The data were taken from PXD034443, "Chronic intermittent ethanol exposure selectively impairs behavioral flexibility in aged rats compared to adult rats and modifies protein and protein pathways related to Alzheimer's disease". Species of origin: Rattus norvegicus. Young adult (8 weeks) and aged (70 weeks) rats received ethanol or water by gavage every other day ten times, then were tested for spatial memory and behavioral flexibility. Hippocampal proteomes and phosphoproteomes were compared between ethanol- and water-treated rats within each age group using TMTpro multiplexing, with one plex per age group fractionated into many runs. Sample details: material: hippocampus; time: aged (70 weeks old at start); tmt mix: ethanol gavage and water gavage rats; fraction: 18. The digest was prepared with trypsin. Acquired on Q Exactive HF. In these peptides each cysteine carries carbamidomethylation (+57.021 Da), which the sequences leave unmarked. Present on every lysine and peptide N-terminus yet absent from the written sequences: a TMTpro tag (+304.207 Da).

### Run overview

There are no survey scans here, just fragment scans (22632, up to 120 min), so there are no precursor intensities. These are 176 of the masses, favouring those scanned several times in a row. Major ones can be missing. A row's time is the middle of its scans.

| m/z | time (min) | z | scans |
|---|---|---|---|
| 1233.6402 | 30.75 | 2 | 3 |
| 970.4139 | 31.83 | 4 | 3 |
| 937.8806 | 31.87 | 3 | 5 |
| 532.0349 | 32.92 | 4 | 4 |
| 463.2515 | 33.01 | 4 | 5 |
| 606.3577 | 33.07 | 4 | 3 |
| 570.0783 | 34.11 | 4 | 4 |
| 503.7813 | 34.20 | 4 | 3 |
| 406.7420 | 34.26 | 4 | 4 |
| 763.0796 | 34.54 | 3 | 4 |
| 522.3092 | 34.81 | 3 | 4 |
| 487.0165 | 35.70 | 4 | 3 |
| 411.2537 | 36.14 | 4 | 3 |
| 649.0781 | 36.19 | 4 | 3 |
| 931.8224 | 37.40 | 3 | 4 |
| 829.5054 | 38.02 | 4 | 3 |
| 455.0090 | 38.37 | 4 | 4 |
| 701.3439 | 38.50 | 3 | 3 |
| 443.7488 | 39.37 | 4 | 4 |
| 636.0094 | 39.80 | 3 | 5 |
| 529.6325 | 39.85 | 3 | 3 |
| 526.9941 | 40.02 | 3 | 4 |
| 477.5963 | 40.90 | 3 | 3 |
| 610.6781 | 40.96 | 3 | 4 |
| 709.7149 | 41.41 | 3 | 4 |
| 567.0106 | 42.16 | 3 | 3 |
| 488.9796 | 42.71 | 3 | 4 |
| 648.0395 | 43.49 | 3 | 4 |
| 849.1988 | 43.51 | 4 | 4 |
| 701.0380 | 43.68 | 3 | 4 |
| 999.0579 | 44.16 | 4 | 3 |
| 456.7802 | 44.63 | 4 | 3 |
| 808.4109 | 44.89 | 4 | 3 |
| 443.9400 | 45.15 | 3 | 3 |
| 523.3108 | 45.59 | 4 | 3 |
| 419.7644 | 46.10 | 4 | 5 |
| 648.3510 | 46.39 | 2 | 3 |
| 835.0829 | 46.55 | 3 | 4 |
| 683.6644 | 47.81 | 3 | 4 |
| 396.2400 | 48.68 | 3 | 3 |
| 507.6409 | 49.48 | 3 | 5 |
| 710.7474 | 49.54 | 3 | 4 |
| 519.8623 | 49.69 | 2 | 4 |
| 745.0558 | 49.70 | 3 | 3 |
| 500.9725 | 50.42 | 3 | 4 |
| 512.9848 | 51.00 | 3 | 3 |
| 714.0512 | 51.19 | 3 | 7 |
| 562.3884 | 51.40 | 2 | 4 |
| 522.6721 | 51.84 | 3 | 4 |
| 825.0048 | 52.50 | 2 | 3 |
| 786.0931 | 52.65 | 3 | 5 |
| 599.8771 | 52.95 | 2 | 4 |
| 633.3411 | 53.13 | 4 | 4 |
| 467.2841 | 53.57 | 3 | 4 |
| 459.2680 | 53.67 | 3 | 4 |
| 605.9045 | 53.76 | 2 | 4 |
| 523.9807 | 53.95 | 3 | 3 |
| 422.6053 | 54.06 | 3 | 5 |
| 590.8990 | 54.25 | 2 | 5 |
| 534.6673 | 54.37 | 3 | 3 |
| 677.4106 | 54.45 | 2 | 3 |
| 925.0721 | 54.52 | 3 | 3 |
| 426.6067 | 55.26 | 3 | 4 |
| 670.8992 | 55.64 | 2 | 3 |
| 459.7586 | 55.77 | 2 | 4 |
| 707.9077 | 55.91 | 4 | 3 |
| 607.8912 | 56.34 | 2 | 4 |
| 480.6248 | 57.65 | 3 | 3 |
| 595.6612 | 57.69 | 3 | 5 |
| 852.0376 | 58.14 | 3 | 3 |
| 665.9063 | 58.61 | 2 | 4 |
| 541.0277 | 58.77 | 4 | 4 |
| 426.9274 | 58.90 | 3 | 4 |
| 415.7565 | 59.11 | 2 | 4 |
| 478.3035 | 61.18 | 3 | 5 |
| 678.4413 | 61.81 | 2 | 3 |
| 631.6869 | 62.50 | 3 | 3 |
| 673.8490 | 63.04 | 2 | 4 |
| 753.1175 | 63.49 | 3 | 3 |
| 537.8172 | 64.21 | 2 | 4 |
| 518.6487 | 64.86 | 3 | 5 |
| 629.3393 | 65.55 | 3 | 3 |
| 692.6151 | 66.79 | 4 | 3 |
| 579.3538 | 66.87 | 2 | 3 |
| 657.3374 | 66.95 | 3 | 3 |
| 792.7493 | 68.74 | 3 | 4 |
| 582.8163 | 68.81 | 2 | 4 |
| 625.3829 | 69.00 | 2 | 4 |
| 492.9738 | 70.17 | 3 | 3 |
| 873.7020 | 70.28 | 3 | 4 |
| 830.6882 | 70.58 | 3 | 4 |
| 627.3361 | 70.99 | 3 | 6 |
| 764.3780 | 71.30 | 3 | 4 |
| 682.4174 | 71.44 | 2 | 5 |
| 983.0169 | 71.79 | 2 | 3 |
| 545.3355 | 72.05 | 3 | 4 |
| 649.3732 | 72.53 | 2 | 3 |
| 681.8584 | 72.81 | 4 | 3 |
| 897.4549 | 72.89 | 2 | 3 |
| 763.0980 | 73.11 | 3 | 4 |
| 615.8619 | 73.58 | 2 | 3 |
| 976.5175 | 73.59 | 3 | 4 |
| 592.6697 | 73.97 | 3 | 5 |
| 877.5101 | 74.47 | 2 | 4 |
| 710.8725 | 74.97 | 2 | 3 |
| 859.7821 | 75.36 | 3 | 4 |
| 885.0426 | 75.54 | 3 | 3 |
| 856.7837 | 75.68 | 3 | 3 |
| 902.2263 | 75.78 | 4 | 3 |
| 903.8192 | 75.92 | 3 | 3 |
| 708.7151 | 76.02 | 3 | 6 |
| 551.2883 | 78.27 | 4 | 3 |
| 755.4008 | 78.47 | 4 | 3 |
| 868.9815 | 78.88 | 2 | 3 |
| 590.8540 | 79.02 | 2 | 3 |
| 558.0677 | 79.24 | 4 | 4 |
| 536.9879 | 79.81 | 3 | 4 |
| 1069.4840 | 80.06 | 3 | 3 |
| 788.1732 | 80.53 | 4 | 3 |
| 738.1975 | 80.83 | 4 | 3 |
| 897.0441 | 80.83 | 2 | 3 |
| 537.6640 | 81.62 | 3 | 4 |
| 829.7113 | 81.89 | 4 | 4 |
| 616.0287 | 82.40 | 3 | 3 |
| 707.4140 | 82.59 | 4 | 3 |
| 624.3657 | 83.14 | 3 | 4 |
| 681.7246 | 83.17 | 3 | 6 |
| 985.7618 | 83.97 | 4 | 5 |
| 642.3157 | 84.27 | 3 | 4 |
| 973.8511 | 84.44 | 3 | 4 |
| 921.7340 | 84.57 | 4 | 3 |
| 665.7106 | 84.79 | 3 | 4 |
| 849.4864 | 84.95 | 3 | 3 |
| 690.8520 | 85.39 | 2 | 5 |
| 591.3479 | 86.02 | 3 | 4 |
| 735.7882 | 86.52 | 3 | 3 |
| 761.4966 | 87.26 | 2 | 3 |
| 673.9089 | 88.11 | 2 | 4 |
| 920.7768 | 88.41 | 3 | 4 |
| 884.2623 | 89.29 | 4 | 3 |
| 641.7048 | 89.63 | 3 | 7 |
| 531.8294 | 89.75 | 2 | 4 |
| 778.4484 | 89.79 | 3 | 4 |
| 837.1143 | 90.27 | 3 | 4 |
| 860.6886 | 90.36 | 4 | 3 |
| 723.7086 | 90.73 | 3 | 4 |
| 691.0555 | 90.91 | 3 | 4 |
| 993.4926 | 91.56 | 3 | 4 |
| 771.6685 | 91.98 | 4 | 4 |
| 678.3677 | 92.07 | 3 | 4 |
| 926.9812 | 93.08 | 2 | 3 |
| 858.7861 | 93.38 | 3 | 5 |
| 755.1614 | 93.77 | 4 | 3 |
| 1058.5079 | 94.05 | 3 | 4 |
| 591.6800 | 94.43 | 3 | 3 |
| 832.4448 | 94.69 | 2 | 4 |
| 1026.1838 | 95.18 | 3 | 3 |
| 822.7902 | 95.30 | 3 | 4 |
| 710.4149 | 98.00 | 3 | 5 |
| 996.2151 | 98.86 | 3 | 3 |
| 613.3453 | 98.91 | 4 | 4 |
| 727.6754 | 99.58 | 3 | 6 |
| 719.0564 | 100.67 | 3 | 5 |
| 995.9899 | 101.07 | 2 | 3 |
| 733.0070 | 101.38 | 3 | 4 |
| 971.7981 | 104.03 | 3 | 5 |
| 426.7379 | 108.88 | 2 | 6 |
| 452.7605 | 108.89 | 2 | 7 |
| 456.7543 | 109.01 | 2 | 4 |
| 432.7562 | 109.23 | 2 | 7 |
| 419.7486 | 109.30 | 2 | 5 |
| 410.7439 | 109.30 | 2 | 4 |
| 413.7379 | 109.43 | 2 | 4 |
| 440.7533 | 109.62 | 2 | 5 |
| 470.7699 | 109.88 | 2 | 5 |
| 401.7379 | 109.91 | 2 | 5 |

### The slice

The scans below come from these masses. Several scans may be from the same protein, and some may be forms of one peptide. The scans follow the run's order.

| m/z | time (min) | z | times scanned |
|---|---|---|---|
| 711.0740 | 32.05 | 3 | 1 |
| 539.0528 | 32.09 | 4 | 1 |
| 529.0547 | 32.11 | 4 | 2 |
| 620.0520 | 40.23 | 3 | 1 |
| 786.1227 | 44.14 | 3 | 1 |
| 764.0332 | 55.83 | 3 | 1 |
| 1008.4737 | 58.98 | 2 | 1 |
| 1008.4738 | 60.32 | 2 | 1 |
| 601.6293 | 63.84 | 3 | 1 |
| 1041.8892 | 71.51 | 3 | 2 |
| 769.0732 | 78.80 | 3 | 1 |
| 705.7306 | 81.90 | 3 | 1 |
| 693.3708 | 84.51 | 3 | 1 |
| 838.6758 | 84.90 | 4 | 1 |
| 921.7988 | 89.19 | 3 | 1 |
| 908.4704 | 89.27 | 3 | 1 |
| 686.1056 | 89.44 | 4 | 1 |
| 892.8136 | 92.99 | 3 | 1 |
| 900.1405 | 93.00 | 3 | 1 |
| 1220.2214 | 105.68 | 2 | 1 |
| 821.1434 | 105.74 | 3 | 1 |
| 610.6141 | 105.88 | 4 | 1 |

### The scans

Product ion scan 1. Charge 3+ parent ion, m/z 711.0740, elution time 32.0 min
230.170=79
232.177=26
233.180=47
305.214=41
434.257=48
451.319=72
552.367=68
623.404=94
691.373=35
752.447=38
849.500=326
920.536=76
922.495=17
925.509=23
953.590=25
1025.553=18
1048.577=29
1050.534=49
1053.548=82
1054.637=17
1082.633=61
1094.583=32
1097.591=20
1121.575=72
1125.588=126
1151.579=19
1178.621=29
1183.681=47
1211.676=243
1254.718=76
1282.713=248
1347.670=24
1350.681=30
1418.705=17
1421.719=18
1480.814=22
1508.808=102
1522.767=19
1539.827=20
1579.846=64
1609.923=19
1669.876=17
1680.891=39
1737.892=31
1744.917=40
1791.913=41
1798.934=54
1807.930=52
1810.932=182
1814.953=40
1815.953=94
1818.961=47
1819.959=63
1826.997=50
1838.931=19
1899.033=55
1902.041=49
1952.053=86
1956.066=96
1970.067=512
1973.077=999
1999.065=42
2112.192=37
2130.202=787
Ions assigned: y1 (451.319), y2 (552.367), y3 (623.404), y4 (752.447), y5 (849.500), y6 (920.536), y8 (1178.621), b1 (434.257), b3 (953.590), b4 (1082.633), b5 (1211.676), b6 (1282.713), b8 (1508.808), b9 (1579.846), b10 (1680.891), a4 (1054.637), a5 (1183.681), a6 (1254.718), a8 (1480.814), cleaved tag (305.214)
Ranked matches:
1) ESKEEAPEATK (prob. 0.99)
Protein: Microtubule-associated protein 1B (Map1b, P15205)

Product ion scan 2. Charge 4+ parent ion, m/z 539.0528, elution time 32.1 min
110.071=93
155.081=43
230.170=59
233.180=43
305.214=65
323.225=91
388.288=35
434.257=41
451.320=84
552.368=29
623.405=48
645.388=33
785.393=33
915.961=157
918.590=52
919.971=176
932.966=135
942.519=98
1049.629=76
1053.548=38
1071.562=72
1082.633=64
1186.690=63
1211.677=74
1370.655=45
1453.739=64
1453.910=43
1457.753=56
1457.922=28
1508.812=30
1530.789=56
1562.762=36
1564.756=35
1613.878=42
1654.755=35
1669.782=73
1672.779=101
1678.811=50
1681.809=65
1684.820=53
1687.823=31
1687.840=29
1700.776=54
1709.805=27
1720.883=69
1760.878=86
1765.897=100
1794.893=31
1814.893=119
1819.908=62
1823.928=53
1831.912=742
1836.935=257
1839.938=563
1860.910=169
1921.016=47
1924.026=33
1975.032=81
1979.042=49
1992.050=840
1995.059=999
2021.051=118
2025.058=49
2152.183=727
Ions assigned: y1 (451.320), y2 (552.368), y3 (623.405), y6 (942.519), y7 (1071.562), b1 (434.257), b4 (1082.633), b5 (1211.677), b8 (1530.789), y7-18 (1053.548), cleaved tag (305.214)
Ranked matches:
1) ESKEEAPEATK plus a sodium ion in place of a proton (+21.982 Da), site not determined (prob. 0.40)
2) other (prob. 0.60)
Protein: Microtubule-associated protein 1B (Map1b, P15205), if the peptide is right

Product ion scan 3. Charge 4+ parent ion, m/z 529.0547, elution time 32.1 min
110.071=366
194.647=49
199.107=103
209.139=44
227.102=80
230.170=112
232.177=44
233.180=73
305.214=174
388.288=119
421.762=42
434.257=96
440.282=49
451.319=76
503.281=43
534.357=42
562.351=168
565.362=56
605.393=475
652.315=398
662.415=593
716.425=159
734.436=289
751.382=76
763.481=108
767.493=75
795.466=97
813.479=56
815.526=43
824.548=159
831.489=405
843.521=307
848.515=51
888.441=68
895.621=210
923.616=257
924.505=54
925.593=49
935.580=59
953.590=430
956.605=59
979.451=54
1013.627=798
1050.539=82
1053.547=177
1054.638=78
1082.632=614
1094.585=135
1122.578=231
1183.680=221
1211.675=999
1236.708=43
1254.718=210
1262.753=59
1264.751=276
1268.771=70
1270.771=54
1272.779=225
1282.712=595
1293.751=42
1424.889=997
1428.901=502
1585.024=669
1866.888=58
Relative to scan 1, the neutral mass is about 18.01 Da lighter. Recurring here: scan 1's b1, b3, b4, b5, b6 and y1. Moved by the same mass: that scan's y2 to 534.357, y3 to 605.393, y4 to 734.436, y5 to 831.489.
Ions assigned: y1 (451.319), y2 (534.357), y3 (605.393), y4 (734.436), y5 (831.489), b1 (434.257), b3 (953.590), b4 (1082.632), b5 (1211.675), b6 (1282.712), y4-18 (716.425), y5-18 (813.479), b2-18 (503.281), b3-18 (935.580), a3 (925.593), a4 (1054.638), a5 (1183.680), a6 (1254.718), cleaved tag (305.214)
Ranked matches:
1) ESKEEAPEAT(-h2o)K (prob. 0.90)
Protein: Microtubule-associated protein 1B (Map1b, P15205)

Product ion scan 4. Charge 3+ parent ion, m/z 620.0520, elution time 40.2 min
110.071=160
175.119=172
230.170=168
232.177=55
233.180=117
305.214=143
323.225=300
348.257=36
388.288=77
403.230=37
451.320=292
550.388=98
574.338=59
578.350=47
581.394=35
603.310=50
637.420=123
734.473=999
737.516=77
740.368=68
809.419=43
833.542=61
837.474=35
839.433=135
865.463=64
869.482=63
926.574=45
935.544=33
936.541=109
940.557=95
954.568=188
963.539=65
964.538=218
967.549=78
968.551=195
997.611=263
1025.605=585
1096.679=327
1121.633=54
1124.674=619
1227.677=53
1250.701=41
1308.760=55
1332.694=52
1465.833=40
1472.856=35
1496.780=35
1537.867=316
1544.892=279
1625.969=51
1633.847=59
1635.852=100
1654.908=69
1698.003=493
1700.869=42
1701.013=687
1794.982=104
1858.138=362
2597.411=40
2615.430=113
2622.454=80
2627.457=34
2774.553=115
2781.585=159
Ions assigned: y1 (451.320), y2 (550.388), y3 (637.420), y4 (734.473), y5 (833.542), y8 (1121.633), b1 (737.516), b3 (954.568), b4 (1025.605), b5 (1124.674), b7 (1308.760), a3 (926.574), a4 (997.611), a5 (1096.679), p (1858.138), cleaved tag (305.214)
Ranked matches:
1) KGCAVPSVK (prob. 0.99)
Protein: Ubiquitin carboxyl-terminal hydrolase (Usp45, A0A0G2K4S7)

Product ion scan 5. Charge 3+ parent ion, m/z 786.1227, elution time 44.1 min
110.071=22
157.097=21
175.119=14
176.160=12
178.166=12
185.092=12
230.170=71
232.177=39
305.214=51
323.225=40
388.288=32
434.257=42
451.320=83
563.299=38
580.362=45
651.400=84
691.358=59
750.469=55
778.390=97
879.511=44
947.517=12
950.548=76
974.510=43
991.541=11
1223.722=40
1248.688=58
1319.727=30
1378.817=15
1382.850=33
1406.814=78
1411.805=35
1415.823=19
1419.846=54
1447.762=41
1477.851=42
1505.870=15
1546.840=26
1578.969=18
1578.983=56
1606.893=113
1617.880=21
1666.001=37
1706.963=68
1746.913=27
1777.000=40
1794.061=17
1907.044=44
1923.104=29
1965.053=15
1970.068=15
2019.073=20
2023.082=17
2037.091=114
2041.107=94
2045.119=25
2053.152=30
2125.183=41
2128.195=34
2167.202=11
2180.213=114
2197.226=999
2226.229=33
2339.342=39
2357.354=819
Ions assigned: y1 (451.320), y2 (580.362), y3 (651.400), y4 (750.469), y5 (879.511), y6 (950.548), y7 (1382.850), y9 (1578.969), y10 (1666.001), y11 (1794.061), y12 (1923.104), b1 (434.257), b2 (563.299), b3 (691.358), b4 (778.390), b6 (974.510), b7 (1406.814), b8 (1477.851), b9 (1606.893), b11 (1777.000), a7 (1378.817), cleaved tag (305.214)
Ranked matches:
1) EEQSPVKAEVAEK (prob. 0.99)
Protein: Microtubule-associated protein 1B (Map1b, P15205)

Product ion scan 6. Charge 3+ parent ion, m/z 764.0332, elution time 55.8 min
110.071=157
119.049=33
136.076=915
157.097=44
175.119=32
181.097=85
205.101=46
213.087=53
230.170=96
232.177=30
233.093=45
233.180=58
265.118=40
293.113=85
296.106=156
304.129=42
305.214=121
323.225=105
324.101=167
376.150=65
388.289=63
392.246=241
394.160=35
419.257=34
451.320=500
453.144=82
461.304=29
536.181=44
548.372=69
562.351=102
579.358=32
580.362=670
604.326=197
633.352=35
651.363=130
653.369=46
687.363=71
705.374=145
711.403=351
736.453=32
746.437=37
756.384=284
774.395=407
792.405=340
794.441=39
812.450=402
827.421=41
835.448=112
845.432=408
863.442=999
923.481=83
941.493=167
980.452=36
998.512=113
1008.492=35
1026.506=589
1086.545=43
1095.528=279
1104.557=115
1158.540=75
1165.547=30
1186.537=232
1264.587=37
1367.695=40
Ions assigned: y1 (451.320), y2 (580.362), y3 (711.403), y4 (812.450), y5 (941.493), y6 (1104.557), y7 (1264.587), b1 (392.246), b3 (604.326), b4 (705.374), b5 (792.405), b6 (863.442), b7 (1026.506), b8 (1186.537), y2-18 (562.351), y4-18 (794.441), y5-18 (923.481), y6-18 (1086.545), b4-18 (687.363), b5-18 (774.395), b6-18 (845.432), b7-18 (1008.492), a2 (461.304), a6 (835.448), a7 (998.512), a8 (1158.540), internal PD (213.087), internal YE-28 (265.118), internal YE (293.113), internal YC-28 (296.106), internal YC (324.101), internal YET-18 (376.150), internal YET (394.160), internal CYE (453.144), imm(Y) (136.076), cleaved tag (305.214)
Ranked matches:
1) SPDTSAYCYETMEK (prob. 0.99)
Protein: Microtubule-associated protein 1B (Map1b, P15205)

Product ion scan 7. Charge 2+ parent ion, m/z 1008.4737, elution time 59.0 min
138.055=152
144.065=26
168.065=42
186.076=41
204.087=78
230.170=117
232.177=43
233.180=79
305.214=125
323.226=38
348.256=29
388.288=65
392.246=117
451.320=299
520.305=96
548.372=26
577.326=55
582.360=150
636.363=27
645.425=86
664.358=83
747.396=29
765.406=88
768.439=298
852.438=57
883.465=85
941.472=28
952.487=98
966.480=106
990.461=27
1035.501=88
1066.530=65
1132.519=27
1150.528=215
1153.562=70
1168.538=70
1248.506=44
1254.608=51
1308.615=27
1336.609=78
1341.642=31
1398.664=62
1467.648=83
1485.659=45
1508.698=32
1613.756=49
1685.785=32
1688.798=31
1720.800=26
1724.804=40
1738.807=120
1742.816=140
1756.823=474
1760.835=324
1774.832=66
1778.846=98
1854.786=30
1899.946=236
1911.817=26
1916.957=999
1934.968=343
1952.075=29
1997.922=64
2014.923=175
Ions assigned: y1 (451.320), y2 (582.360), y3 (768.439), y4 (883.465), b1 (392.246), b2 (520.305), b3 (577.326), b4 (664.358), b5 (765.406), b6 (852.438), b7 (966.480), b9 (1248.506), y5-98 (952.487), y6-98 (1066.530), y7-98 (1153.562), y8-98 (1254.608), y9-98 (1341.642), y10-98 (1398.664), b5-18 (747.396), b8-98 (1035.501), b9-98 (1150.528), b10-98 (1336.609), b11-98 (1467.648), a4 (636.363), cleaved tag (305.214)
Ranked matches:
1) SQGSTSNS(ph)DWMK (prob. 0.99)
Protein: Microtubule-associated protein 1B (Map1b, P15205)

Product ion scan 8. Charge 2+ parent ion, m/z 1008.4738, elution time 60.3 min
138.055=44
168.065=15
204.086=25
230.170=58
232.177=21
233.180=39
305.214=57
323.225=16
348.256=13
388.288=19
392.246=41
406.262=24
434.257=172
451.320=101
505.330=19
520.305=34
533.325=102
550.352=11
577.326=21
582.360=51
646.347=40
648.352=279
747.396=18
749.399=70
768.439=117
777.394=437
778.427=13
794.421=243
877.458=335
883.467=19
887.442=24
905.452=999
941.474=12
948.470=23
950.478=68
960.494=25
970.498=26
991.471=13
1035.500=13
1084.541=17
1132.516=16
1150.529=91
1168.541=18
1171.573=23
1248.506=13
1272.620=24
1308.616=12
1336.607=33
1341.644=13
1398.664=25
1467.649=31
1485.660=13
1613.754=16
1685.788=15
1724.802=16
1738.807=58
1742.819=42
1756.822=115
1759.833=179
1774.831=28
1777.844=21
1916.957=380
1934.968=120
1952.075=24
Same precursor as scan 7. A modification may sit on another residue here, which would move the fragments between the two sites. Shared peaks include scan 7's b1, b2, b3, b9, y1, y2, y3 and y4.
Ions assigned: y1 (451.320), y2 (582.360), y3 (768.439), y4 (883.467), y5 (970.498), y6 (1084.541), y7 (1171.573), y8 (1272.620), b1 (392.246), b2 (520.305), b3 (577.326), b9 (1248.506), y9-98 (1341.644), y10-98 (1398.664), b4-98 (646.347), b5-98 (747.396), b7-98 (948.470), b8-98 (1035.500), b9-98 (1150.529), b10-98 (1336.607), b11-98 (1467.649), cleaved tag (305.214)
Ranked matches:
1) SQGS(ph)TSNSDWMK (prob. 0.98)
Protein: Microtubule-associated protein 1B (Map1b, P15205)

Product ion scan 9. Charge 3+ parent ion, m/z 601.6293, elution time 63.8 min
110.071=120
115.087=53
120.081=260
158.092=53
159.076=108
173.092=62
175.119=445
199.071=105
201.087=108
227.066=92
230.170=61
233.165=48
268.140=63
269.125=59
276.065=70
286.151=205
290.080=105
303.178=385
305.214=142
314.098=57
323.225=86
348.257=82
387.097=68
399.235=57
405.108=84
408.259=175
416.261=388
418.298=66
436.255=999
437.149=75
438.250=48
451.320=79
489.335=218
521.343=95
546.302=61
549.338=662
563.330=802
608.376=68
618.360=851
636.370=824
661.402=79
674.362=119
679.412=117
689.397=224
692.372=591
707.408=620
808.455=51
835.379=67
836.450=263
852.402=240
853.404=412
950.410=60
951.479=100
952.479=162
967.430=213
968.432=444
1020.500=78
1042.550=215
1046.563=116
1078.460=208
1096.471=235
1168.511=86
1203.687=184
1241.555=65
Ions assigned: y1 (175.119), y2 (303.178), y3 (416.261), y4 (563.330), y5 (692.372), y6 (852.402), y7 (967.430), y8 (1096.471), b1 (436.255), b2 (549.338), b3 (636.370), b4 (707.408), b5 (836.450), b6 (951.479), y1-17 (158.092), y2-17 (286.151), y3-17 (399.235), y4-17 (546.302), y5-18 (674.362), y6-17 (835.379), y7-17 (950.410), y8-18 (1078.460), b3-18 (618.360), b4-18 (689.397), a1 (408.259), a2 (521.343), a3 (608.376), a4 (679.412), a5 (808.455), internal SA (159.076), internal AE-28 (173.092), internal AE (201.087), internal DC (276.065), internal CE (290.080), internal EDC-18 (387.097), internal EDC (405.108), internal CEF (437.149), imm(F) (120.081), cleaved tag (305.214)
Ranked matches:
1) MISAEDCEFIQR (prob. 0.99)
Protein: V-type proton ATPase subunit H (Atp6v1h, A0A0G2K9J2)

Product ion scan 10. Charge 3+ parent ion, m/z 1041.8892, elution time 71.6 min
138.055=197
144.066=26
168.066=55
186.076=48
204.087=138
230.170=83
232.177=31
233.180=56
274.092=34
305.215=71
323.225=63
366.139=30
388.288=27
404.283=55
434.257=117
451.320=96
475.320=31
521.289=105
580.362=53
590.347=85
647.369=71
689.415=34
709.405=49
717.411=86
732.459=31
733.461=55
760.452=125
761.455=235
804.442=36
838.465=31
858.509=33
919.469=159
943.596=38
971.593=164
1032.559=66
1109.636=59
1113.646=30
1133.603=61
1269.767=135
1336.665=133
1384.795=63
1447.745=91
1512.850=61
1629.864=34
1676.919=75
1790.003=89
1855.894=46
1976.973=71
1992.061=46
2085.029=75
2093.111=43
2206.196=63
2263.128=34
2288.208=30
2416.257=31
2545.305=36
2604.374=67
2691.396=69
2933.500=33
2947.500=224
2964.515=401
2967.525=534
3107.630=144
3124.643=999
Ions assigned: y1 (451.320), y2 (580.362), y3 (709.405), y5 (1269.767), y6 (1384.795), y7 (1512.850), y8^2 (838.465), b1 (434.257), b2 (521.289), b4 (717.411), b5 (804.442), b6 (919.469), b7 (1032.559), b8 (1133.603), a3 (590.347), a4 (689.415), cleaved tag (305.215)
Ranked matches:
1) ESPVSDLTSDLYQDKQEEK (prob. 0.99)
Protein: Microtubule-associated protein 1B (Map1b, P15205)

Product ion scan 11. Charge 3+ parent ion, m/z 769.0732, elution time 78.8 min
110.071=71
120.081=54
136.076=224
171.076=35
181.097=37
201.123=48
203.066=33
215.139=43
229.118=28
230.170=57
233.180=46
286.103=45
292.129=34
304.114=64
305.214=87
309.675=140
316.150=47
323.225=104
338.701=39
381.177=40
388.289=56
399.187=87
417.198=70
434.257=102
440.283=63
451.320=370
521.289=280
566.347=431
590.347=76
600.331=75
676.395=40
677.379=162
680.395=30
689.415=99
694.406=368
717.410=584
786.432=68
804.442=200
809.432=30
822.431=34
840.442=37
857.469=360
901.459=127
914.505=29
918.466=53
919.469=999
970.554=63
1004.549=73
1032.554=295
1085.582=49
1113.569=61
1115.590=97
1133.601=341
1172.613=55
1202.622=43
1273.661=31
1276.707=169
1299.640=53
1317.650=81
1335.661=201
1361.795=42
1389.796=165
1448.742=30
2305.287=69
Relative to scan 10, this peptide measures about 818.45 Da lighter. Recurring here: scan 10's b1, b2, b4, b5, b6, b7, b8 and y1. Moved by the same mass: scan 10's y6 to 566.347 (y2 here), y7 to 694.406 (y3 here).
Ions assigned: y1 (451.320), y2 (566.347), y3 (694.406), y4 (857.469), y5 (970.554), y6 (1085.582), y7 (1172.613), y8 (1273.661), b1 (434.257), b2 (521.289), b4 (717.410), b5 (804.442), b6 (919.469), b7 (1032.554), b8 (1133.601), b10 (1335.661), b11 (1448.742), y3-18 (676.395), y3-17 (677.379), y3-18^2 (338.701), y4-17 (840.442), b3-18 (600.331), b5-18 (786.432), b6-18 (901.459), b8-18 (1115.590), b9-18 (1202.622), b10-18 (1317.650), a3 (590.347), a4 (689.415), internal DL-28 (201.123), internal SD (203.066), internal LT (215.139), internal DL (229.118), internal TSD-18 (286.103), internal YQ (292.129), internal TSD (304.114), internal SDL (316.150), internal PVSD (399.187), internal SDLT (417.198), imm(Y) (136.076), cleaved tag (305.214)
Ranked matches:
1) ESPVSDLTSDLYQDK (prob. 0.99)
Protein: Microtubule-associated protein 1B (Map1b, P15205)

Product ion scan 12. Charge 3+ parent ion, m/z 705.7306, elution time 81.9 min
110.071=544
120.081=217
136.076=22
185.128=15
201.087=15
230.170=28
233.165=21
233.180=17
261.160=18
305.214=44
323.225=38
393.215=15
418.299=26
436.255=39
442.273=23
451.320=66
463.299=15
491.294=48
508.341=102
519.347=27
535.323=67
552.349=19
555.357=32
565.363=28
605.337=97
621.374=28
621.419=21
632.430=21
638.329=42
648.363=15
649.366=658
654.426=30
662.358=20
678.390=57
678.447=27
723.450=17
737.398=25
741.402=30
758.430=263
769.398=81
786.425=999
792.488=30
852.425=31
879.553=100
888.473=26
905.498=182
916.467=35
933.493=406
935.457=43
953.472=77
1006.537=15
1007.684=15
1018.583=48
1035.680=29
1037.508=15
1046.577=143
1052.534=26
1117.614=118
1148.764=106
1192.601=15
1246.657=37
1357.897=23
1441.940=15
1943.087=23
Ions assigned: y1 (451.320), y2 (508.341), y3 (621.419), y4 (678.447), y5 (792.488), b1 (491.294), b2 (638.329), b3 (737.398), b4 (852.425), b5 (953.472), b6 (1052.534), b5-18 (935.457), b8-18 (1192.601), a1 (463.299), cleaved tag (305.214)
Ranked matches:
1) WM(ox)VDTVGTLNGLGK (prob. 0.90)
Protein: Solute carrier family 7, member 14 (Slc7a14, D3ZSU3)

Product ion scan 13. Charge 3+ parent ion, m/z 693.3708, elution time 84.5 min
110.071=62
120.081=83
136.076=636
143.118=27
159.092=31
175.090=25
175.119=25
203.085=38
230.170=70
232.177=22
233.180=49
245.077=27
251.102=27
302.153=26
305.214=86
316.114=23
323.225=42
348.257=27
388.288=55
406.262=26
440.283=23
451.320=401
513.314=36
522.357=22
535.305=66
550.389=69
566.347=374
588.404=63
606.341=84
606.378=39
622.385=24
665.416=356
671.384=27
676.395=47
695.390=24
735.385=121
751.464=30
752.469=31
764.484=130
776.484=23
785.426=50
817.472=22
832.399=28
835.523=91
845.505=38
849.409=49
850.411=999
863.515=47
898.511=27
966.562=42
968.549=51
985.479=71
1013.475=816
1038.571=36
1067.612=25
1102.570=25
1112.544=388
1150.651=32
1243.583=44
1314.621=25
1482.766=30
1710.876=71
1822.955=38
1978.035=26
Ions assigned: y1 (451.320), y2 (566.347), y3 (665.416), y4 (764.484), y5 (835.523), y6 (966.562), b1 (406.262), b2 (535.305), b3 (606.341), b4 (735.385), b5 (850.411), b6 (1013.475), b7 (1112.544), b8 (1243.583), b9 (1314.621), b5-18 (832.399), a6 (985.479), internal MA-28 (175.090), internal MA (203.085), internal ED (245.077), internal VMA (302.153), internal AED (316.114), imm(Y) (136.076), cleaved tag (305.214)
Ranked matches:
1) TEAEDYVMAVVDK (prob. 0.99)
Protein: Microtubule-associated protein 1B (Map1b, P15205)

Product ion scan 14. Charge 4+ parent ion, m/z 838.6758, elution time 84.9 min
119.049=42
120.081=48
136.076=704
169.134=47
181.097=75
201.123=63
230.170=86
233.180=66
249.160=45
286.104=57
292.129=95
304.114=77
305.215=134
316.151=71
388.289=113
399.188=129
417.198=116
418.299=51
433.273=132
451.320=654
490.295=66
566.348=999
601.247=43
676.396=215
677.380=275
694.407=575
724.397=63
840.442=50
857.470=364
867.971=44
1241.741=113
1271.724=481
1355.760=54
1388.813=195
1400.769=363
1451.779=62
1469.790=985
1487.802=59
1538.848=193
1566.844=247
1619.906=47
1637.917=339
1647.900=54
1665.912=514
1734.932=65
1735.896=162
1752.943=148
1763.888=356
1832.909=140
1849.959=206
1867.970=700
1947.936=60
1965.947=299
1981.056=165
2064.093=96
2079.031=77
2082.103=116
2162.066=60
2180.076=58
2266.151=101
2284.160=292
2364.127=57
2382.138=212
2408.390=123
Compared with scan 11, this peptide measures about 1046.48 Da heavier. Shared peaks include that scan's y1, y2, y3 and y4. Shifted by that mass: scan 11's b4 to 1763.888 (b10 here), b6 to 1965.947 (b12 here), b7 to 2079.031 (b13 here), b8 to 2180.076 (b14 here), b10 to 2382.138 (b16 here).
Ions assigned: y1 (451.320), y2 (566.348), y3 (694.407), y4 (857.470), b1 (433.273), b2 (490.295), b4 (724.397), b6 (1271.724), b7 (1400.769), b10 (1763.888), b12 (1965.947), b13 (2079.031), b14 (2180.076), b16 (2382.138), y3-18 (676.396), y3-17 (677.380), y4-17 (840.442), b8-98 (1469.790), b9-98 (1566.844), b10-98 (1665.912), b11-98 (1752.943), b11-18 (1832.909), b12-98 (1867.970), b12-18 (1947.936), b13-98 (1981.056), b14-98 (2082.103), b14-18 (2162.066), b16-98 (2284.160), b16-18 (2364.127), a10 (1735.896), internal TSD-18 (286.104), internal YQ (292.129), internal TSD (304.114), internal SDL (316.151), internal PVSD (399.188), internal SDLT (417.198), imm(F) (120.081), imm(Y) (136.076), cleaved tag (305.215)
Ranked matches:
1) QGFSDKES(ph)PVSDLTSDLYQDK (prob. 0.80)
2) QGFSDKESPVS(ph)DLTSDLYQDK (prob. 0.10)
The doubt is over which residue is modified.
Protein: Microtubule-associated protein 1B (Map1b, P15205)

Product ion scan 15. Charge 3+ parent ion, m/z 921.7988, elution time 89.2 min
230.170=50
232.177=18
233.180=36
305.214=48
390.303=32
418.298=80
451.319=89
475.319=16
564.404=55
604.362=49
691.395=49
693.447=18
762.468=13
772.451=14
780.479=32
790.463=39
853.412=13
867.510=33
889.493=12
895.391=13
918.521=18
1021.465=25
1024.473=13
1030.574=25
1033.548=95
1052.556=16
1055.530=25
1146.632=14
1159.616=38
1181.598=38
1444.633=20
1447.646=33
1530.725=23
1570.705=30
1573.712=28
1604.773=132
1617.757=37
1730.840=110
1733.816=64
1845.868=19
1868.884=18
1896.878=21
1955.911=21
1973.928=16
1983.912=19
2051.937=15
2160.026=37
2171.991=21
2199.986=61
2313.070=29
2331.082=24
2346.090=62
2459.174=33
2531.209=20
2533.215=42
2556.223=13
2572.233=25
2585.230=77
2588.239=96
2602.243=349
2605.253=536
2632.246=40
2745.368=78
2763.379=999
Ions assigned: no ion series assigned
Ranked matches: no confident match

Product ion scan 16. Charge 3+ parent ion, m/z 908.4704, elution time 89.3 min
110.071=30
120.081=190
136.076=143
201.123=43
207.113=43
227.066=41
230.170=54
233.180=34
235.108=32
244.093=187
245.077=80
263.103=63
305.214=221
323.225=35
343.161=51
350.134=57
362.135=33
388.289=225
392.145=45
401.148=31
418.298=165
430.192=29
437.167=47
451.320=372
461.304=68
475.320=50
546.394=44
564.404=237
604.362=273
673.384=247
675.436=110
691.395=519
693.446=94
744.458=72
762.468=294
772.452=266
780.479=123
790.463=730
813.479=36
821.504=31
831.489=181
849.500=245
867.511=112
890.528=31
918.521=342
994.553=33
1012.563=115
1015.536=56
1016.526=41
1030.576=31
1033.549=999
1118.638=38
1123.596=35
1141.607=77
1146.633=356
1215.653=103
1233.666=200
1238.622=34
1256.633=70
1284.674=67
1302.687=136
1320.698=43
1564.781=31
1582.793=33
Ions assigned: no ion series assigned
Ranked matches: no reliable match

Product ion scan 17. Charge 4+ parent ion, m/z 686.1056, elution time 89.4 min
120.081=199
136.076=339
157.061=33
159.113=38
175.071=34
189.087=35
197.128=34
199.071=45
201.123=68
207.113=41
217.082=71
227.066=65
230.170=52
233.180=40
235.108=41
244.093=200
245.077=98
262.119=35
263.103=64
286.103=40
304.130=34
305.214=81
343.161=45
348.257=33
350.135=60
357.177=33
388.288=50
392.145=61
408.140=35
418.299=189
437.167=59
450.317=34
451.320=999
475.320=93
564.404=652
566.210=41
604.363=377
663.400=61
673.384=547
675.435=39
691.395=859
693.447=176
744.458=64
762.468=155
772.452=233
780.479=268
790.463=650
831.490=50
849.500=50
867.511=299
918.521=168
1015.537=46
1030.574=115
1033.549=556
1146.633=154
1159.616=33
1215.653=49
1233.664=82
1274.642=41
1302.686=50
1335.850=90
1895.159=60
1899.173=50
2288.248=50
Ions assigned: y1 (451.320), y2 (564.404), y3 (693.447), y4 (780.479), y5 (867.511), y6 (1030.574), y7 (1159.616), y8 (1274.642), b1 (418.299), b2 (475.320), b3 (604.363), b4 (691.395), b5 (790.463), b6 (918.521), b7 (1033.549), b8 (1146.633), b9 (1233.664), y3-18 (675.435), y4-18 (762.468), y5-18 (849.500), b4-18 (673.384), b5-18 (772.452), b7-18 (1015.537), b9-18 (1215.653), b10-18 (1302.686), a4 (663.400), internal SS-18 (157.061), internal SS (175.071), internal ES-28 (189.087), internal ES-18 (199.071), internal LS (201.123), internal SF-28 (207.113), internal ES (217.082), internal DE-18 (227.066), internal SF (235.108), internal QD (244.093), internal DE (245.077), internal FD (263.103), internal VQD (343.161), internal SFD (350.135), internal QDL (357.177), internal FDE (392.145), internal DEY (408.140), internal SSFD (437.167), imm(F) (120.081), imm(Y) (136.076), cleaved tag (305.214)
Ranked matches:
1) LGESVQDLSSFDEYSSELK (prob. 0.99)
Protein: V-type proton ATPase subunit H (Atp6v1h, A0A0G2K9J2)

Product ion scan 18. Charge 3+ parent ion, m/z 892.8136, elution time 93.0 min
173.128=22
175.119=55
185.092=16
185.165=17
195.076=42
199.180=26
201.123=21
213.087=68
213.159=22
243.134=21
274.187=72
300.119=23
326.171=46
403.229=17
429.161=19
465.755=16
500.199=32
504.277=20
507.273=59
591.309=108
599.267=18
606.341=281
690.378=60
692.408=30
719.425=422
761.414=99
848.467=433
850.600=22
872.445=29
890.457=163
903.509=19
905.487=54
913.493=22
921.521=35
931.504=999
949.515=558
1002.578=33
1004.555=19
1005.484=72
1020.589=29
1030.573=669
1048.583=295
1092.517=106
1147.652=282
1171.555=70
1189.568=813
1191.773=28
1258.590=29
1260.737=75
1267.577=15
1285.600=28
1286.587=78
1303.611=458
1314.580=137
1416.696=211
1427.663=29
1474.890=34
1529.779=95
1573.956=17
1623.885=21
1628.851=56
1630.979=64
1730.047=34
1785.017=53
Ions assigned: y1 (175.119), y2 (274.187), y3 (403.229), y4 (504.277), y5 (591.309), y6 (690.378), y7 (761.414), y8 (890.457), y9 (1005.484), y10 (1092.517), y11 (1189.568), y12 (1303.611), y13 (1416.696), y14 (1529.779), y15 (1628.851), b2 (507.273), b3 (606.341), b4 (719.425), b5 (848.467), b6 (949.515), b7 (1048.583), b8 (1147.652), b9 (1260.737), y8-18 (872.445), y11-18 (1171.555), y12-18 (1285.600), y12-17 (1286.587), b6-18 (931.504), b7-18 (1030.573), a6 (921.521), a7 (1020.589), internal TV-28 (173.128), internal PS (185.092), internal VL-28 (185.165), internal TV (201.123), internal VL (213.159), internal LE (243.134), internal PSD (300.119), internal PSDE (429.161), internal PSDEA (500.199), internal PSDEAV (599.267)
Ranked matches:
1) SDVLETVVLINPSDEAVSTEVR (prob. 0.99)
Protein: Microtubule-associated protein 1B (Map1b, P15205)

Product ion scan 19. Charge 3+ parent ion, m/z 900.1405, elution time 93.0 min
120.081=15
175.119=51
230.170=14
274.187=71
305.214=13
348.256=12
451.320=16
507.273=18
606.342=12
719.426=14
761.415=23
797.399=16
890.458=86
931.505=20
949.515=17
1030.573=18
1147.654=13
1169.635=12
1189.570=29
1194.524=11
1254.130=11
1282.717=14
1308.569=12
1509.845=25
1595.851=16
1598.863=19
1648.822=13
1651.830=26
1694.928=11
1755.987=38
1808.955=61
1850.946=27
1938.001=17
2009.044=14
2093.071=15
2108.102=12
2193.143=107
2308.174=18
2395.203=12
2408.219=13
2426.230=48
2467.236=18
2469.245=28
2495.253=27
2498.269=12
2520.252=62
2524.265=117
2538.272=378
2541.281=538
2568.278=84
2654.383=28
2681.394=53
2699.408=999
Ions assigned: no ion series assigned
Ranked matches: none found

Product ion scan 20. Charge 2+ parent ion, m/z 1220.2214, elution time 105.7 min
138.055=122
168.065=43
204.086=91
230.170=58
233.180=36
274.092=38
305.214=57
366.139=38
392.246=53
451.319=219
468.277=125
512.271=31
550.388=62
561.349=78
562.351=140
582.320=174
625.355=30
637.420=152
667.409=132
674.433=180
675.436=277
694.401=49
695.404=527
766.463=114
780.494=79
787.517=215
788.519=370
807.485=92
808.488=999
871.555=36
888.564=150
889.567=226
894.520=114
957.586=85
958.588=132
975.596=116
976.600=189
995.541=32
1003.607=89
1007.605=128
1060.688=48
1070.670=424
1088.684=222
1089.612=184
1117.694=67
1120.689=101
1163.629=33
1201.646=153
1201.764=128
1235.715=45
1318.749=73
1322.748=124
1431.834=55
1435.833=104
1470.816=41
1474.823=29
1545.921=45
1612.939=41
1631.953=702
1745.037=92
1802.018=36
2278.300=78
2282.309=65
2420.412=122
Ions assigned: y1 (451.319), y2 (550.388), y3 (637.420), y4 (766.463), y5 (894.520), y6 (1007.605), y7 (1120.689), y8 (1235.715), y9 (1322.748), y10 (1435.833), y12 (1631.953), y13 (1745.037), b1 (468.277), b2 (582.320), b3 (695.404), b4 (808.488), b7 (1117.694), b11 (1545.921), a3 (667.409), a4 (780.494), internal PVLSD (512.271), internal PVLSDI (625.355), cleaved tag (305.214)
Ranked matches:
1) YNIIPVLSDILQESVK (prob. 0.99)
Protein: V-type proton ATPase subunit H (Atp6v1h, A0A0G2K9J2)

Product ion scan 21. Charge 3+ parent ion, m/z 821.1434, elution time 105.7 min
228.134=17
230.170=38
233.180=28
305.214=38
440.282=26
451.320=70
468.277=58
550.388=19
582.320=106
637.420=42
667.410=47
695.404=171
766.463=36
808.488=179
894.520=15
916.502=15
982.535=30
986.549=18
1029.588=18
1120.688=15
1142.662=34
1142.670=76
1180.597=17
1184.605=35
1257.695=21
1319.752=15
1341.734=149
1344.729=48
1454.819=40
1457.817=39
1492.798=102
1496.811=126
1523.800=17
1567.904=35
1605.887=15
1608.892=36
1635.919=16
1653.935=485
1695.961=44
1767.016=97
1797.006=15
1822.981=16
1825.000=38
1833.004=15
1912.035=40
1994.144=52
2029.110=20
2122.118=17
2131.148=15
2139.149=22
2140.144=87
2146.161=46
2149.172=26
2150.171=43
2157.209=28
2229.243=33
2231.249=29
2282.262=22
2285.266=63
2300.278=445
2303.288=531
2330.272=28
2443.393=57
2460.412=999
Relative to scan 20, this peptide measures about 21.98 Da heavier. Recurring here: that scan's b3, b4, y1, y2, y3, y4, y5 and y7. Moved by the same mass: scan 20's b11 to 1567.904, y8 to 1257.695, y9 to 1344.729, y10 to 1457.817, y12 to 1653.935.
Ions assigned: y1 (451.320), y2 (550.388), y3 (637.420), y4 (766.463), y5 (894.520), y7 (1120.688), y8 (1257.695), y9 (1344.729), y10 (1457.817), y12 (1653.935), y13 (1767.016), y15 (1994.144), b1 (468.277), b2 (582.320), b3 (695.404), b4 (808.488), b9 (1341.734), b10 (1454.819), b11 (1567.904), b12 (1695.961), b13 (1825.000), b14 (1912.035), y12-18 (1635.919), a1 (440.282), a3 (667.410), a13 (1797.006), cleaved tag (305.214)
Ranked matches:
1) YNIIPVLSDILQESVK, carrying a sodium ion in place of a proton (+21.982 Da) at an undetermined site (prob. 0.90)
Protein: V-type proton ATPase subunit H (Atp6v1h, A0A0G2K9J2)

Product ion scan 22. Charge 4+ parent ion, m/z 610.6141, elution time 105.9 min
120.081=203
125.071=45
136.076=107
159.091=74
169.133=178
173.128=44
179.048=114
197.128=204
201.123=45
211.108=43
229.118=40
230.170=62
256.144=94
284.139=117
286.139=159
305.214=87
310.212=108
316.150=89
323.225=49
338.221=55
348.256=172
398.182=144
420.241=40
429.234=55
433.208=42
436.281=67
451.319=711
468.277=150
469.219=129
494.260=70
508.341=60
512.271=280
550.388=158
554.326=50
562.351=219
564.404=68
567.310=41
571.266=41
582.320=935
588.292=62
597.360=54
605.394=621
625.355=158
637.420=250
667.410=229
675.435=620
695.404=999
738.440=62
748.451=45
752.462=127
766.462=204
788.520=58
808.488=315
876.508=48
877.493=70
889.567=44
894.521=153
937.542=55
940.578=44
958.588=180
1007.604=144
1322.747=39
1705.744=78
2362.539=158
The same neutral mass as scan 20, at another charge and at about the same time. The peaks in common include that scan's b4, y1, y2, y3, y4, y5, y6 and y9.
Ions assigned: y1 (451.319), y2 (550.388), y3 (637.420), y4 (766.462), y5 (894.521), y6 (1007.604), y9 (1322.747), b1 (468.277), b2 (582.320), b3 (695.404), b4 (808.488), y4-18 (748.451), y5-18 (876.508), y5-17 (877.493), a2 (554.326), a3 (667.410), internal PV-28 (169.133), internal LS-28 (173.128), internal PV (197.128), internal LS (201.123), internal DI (229.118), internal IPV (310.212), internal LSD (316.150), internal LSDI (429.234), internal PVLSD (512.271), internal PVLSDI (625.355), imm(Y) (136.076), cleaved tag (305.214)
Ranked matches:
1) YNIIPVLSDILQESVK (prob. 0.99)
Protein: V-type proton ATPase subunit H (Atp6v1h, A0A0G2K9J2)

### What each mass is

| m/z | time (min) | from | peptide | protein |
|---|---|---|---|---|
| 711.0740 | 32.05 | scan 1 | ESKEEAPEATK | Map1b |
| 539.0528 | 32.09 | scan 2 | ESKEEAPEATK with a sodium ion in place of a proton (+21.982 Da) (unlocalised) (only a guess) | Map1b, if the peptide is right |
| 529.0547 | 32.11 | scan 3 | ESKEEAPEAT(-h2o)K | Map1b |
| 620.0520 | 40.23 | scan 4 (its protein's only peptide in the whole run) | KGCAVPSVK | Usp45 (rests on one peptide) |
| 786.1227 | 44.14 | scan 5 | EEQSPVKAEVAEK | Map1b |
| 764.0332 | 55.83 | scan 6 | SPDTSAYCYETMEK | Map1b |
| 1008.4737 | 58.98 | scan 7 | SQGSTSNS(ph)DWMK | Map1b |
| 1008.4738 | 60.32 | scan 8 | SQGS(ph)TSNSDWMK | Map1b |
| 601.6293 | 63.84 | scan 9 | MISAEDCEFIQR | Atp6v1h |
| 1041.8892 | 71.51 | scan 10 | ESPVSDLTSDLYQDKQEEK | Map1b |
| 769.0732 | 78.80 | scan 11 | ESPVSDLTSDLYQDK | Map1b |
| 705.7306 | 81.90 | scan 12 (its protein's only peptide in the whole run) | WM(ox)VDTVGTLNGLGK | Slc7a14 (rests on one peptide) |
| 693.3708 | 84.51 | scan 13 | TEAEDYVMAVVDK | Map1b |
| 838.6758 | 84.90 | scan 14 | QGFSDKES(ph)PVSDLTSDLYQDK (site uncertain) | Map1b |
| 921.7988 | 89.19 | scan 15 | unlabelled | - |
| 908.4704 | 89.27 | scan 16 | unlabelled | - |
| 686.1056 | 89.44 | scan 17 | LGESVQDLSSFDEYSSELK | Atp6v1h |
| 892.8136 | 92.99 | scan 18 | SDVLETVVLINPSDEAVSTEVR | Map1b |
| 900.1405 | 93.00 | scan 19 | unlabelled | - |
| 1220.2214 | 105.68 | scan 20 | YNIIPVLSDILQESVK | Atp6v1h |
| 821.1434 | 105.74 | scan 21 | YNIIPVLSDILQESVK with a sodium ion in place of a proton (+21.982 Da) (unlocalised) | Atp6v1h |
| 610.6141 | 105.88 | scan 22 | YNIIPVLSDILQESVK | Atp6v1h |

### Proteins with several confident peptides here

- Scans 1, 3, 5, 6, 7, 8, 10, 11, 13, 14 and 18: 9 peptides of Microtubule-associated protein 1B (Map1b, P15205). These scans cover residues 104-125, 336-347, 560-570, 611-623, 1033-1045, 1429-1453 and 2027-2040 of its 2461 residues. Scan 2 may belong here too.
- Scans 9, 17, 20, 21 and 22: 3 peptides of V-type proton ATPase subunit H (Atp6v1h, A0A0G2K9J2). These scans cover residues 41-52, 263-278 and 342-360 of its 483 residues.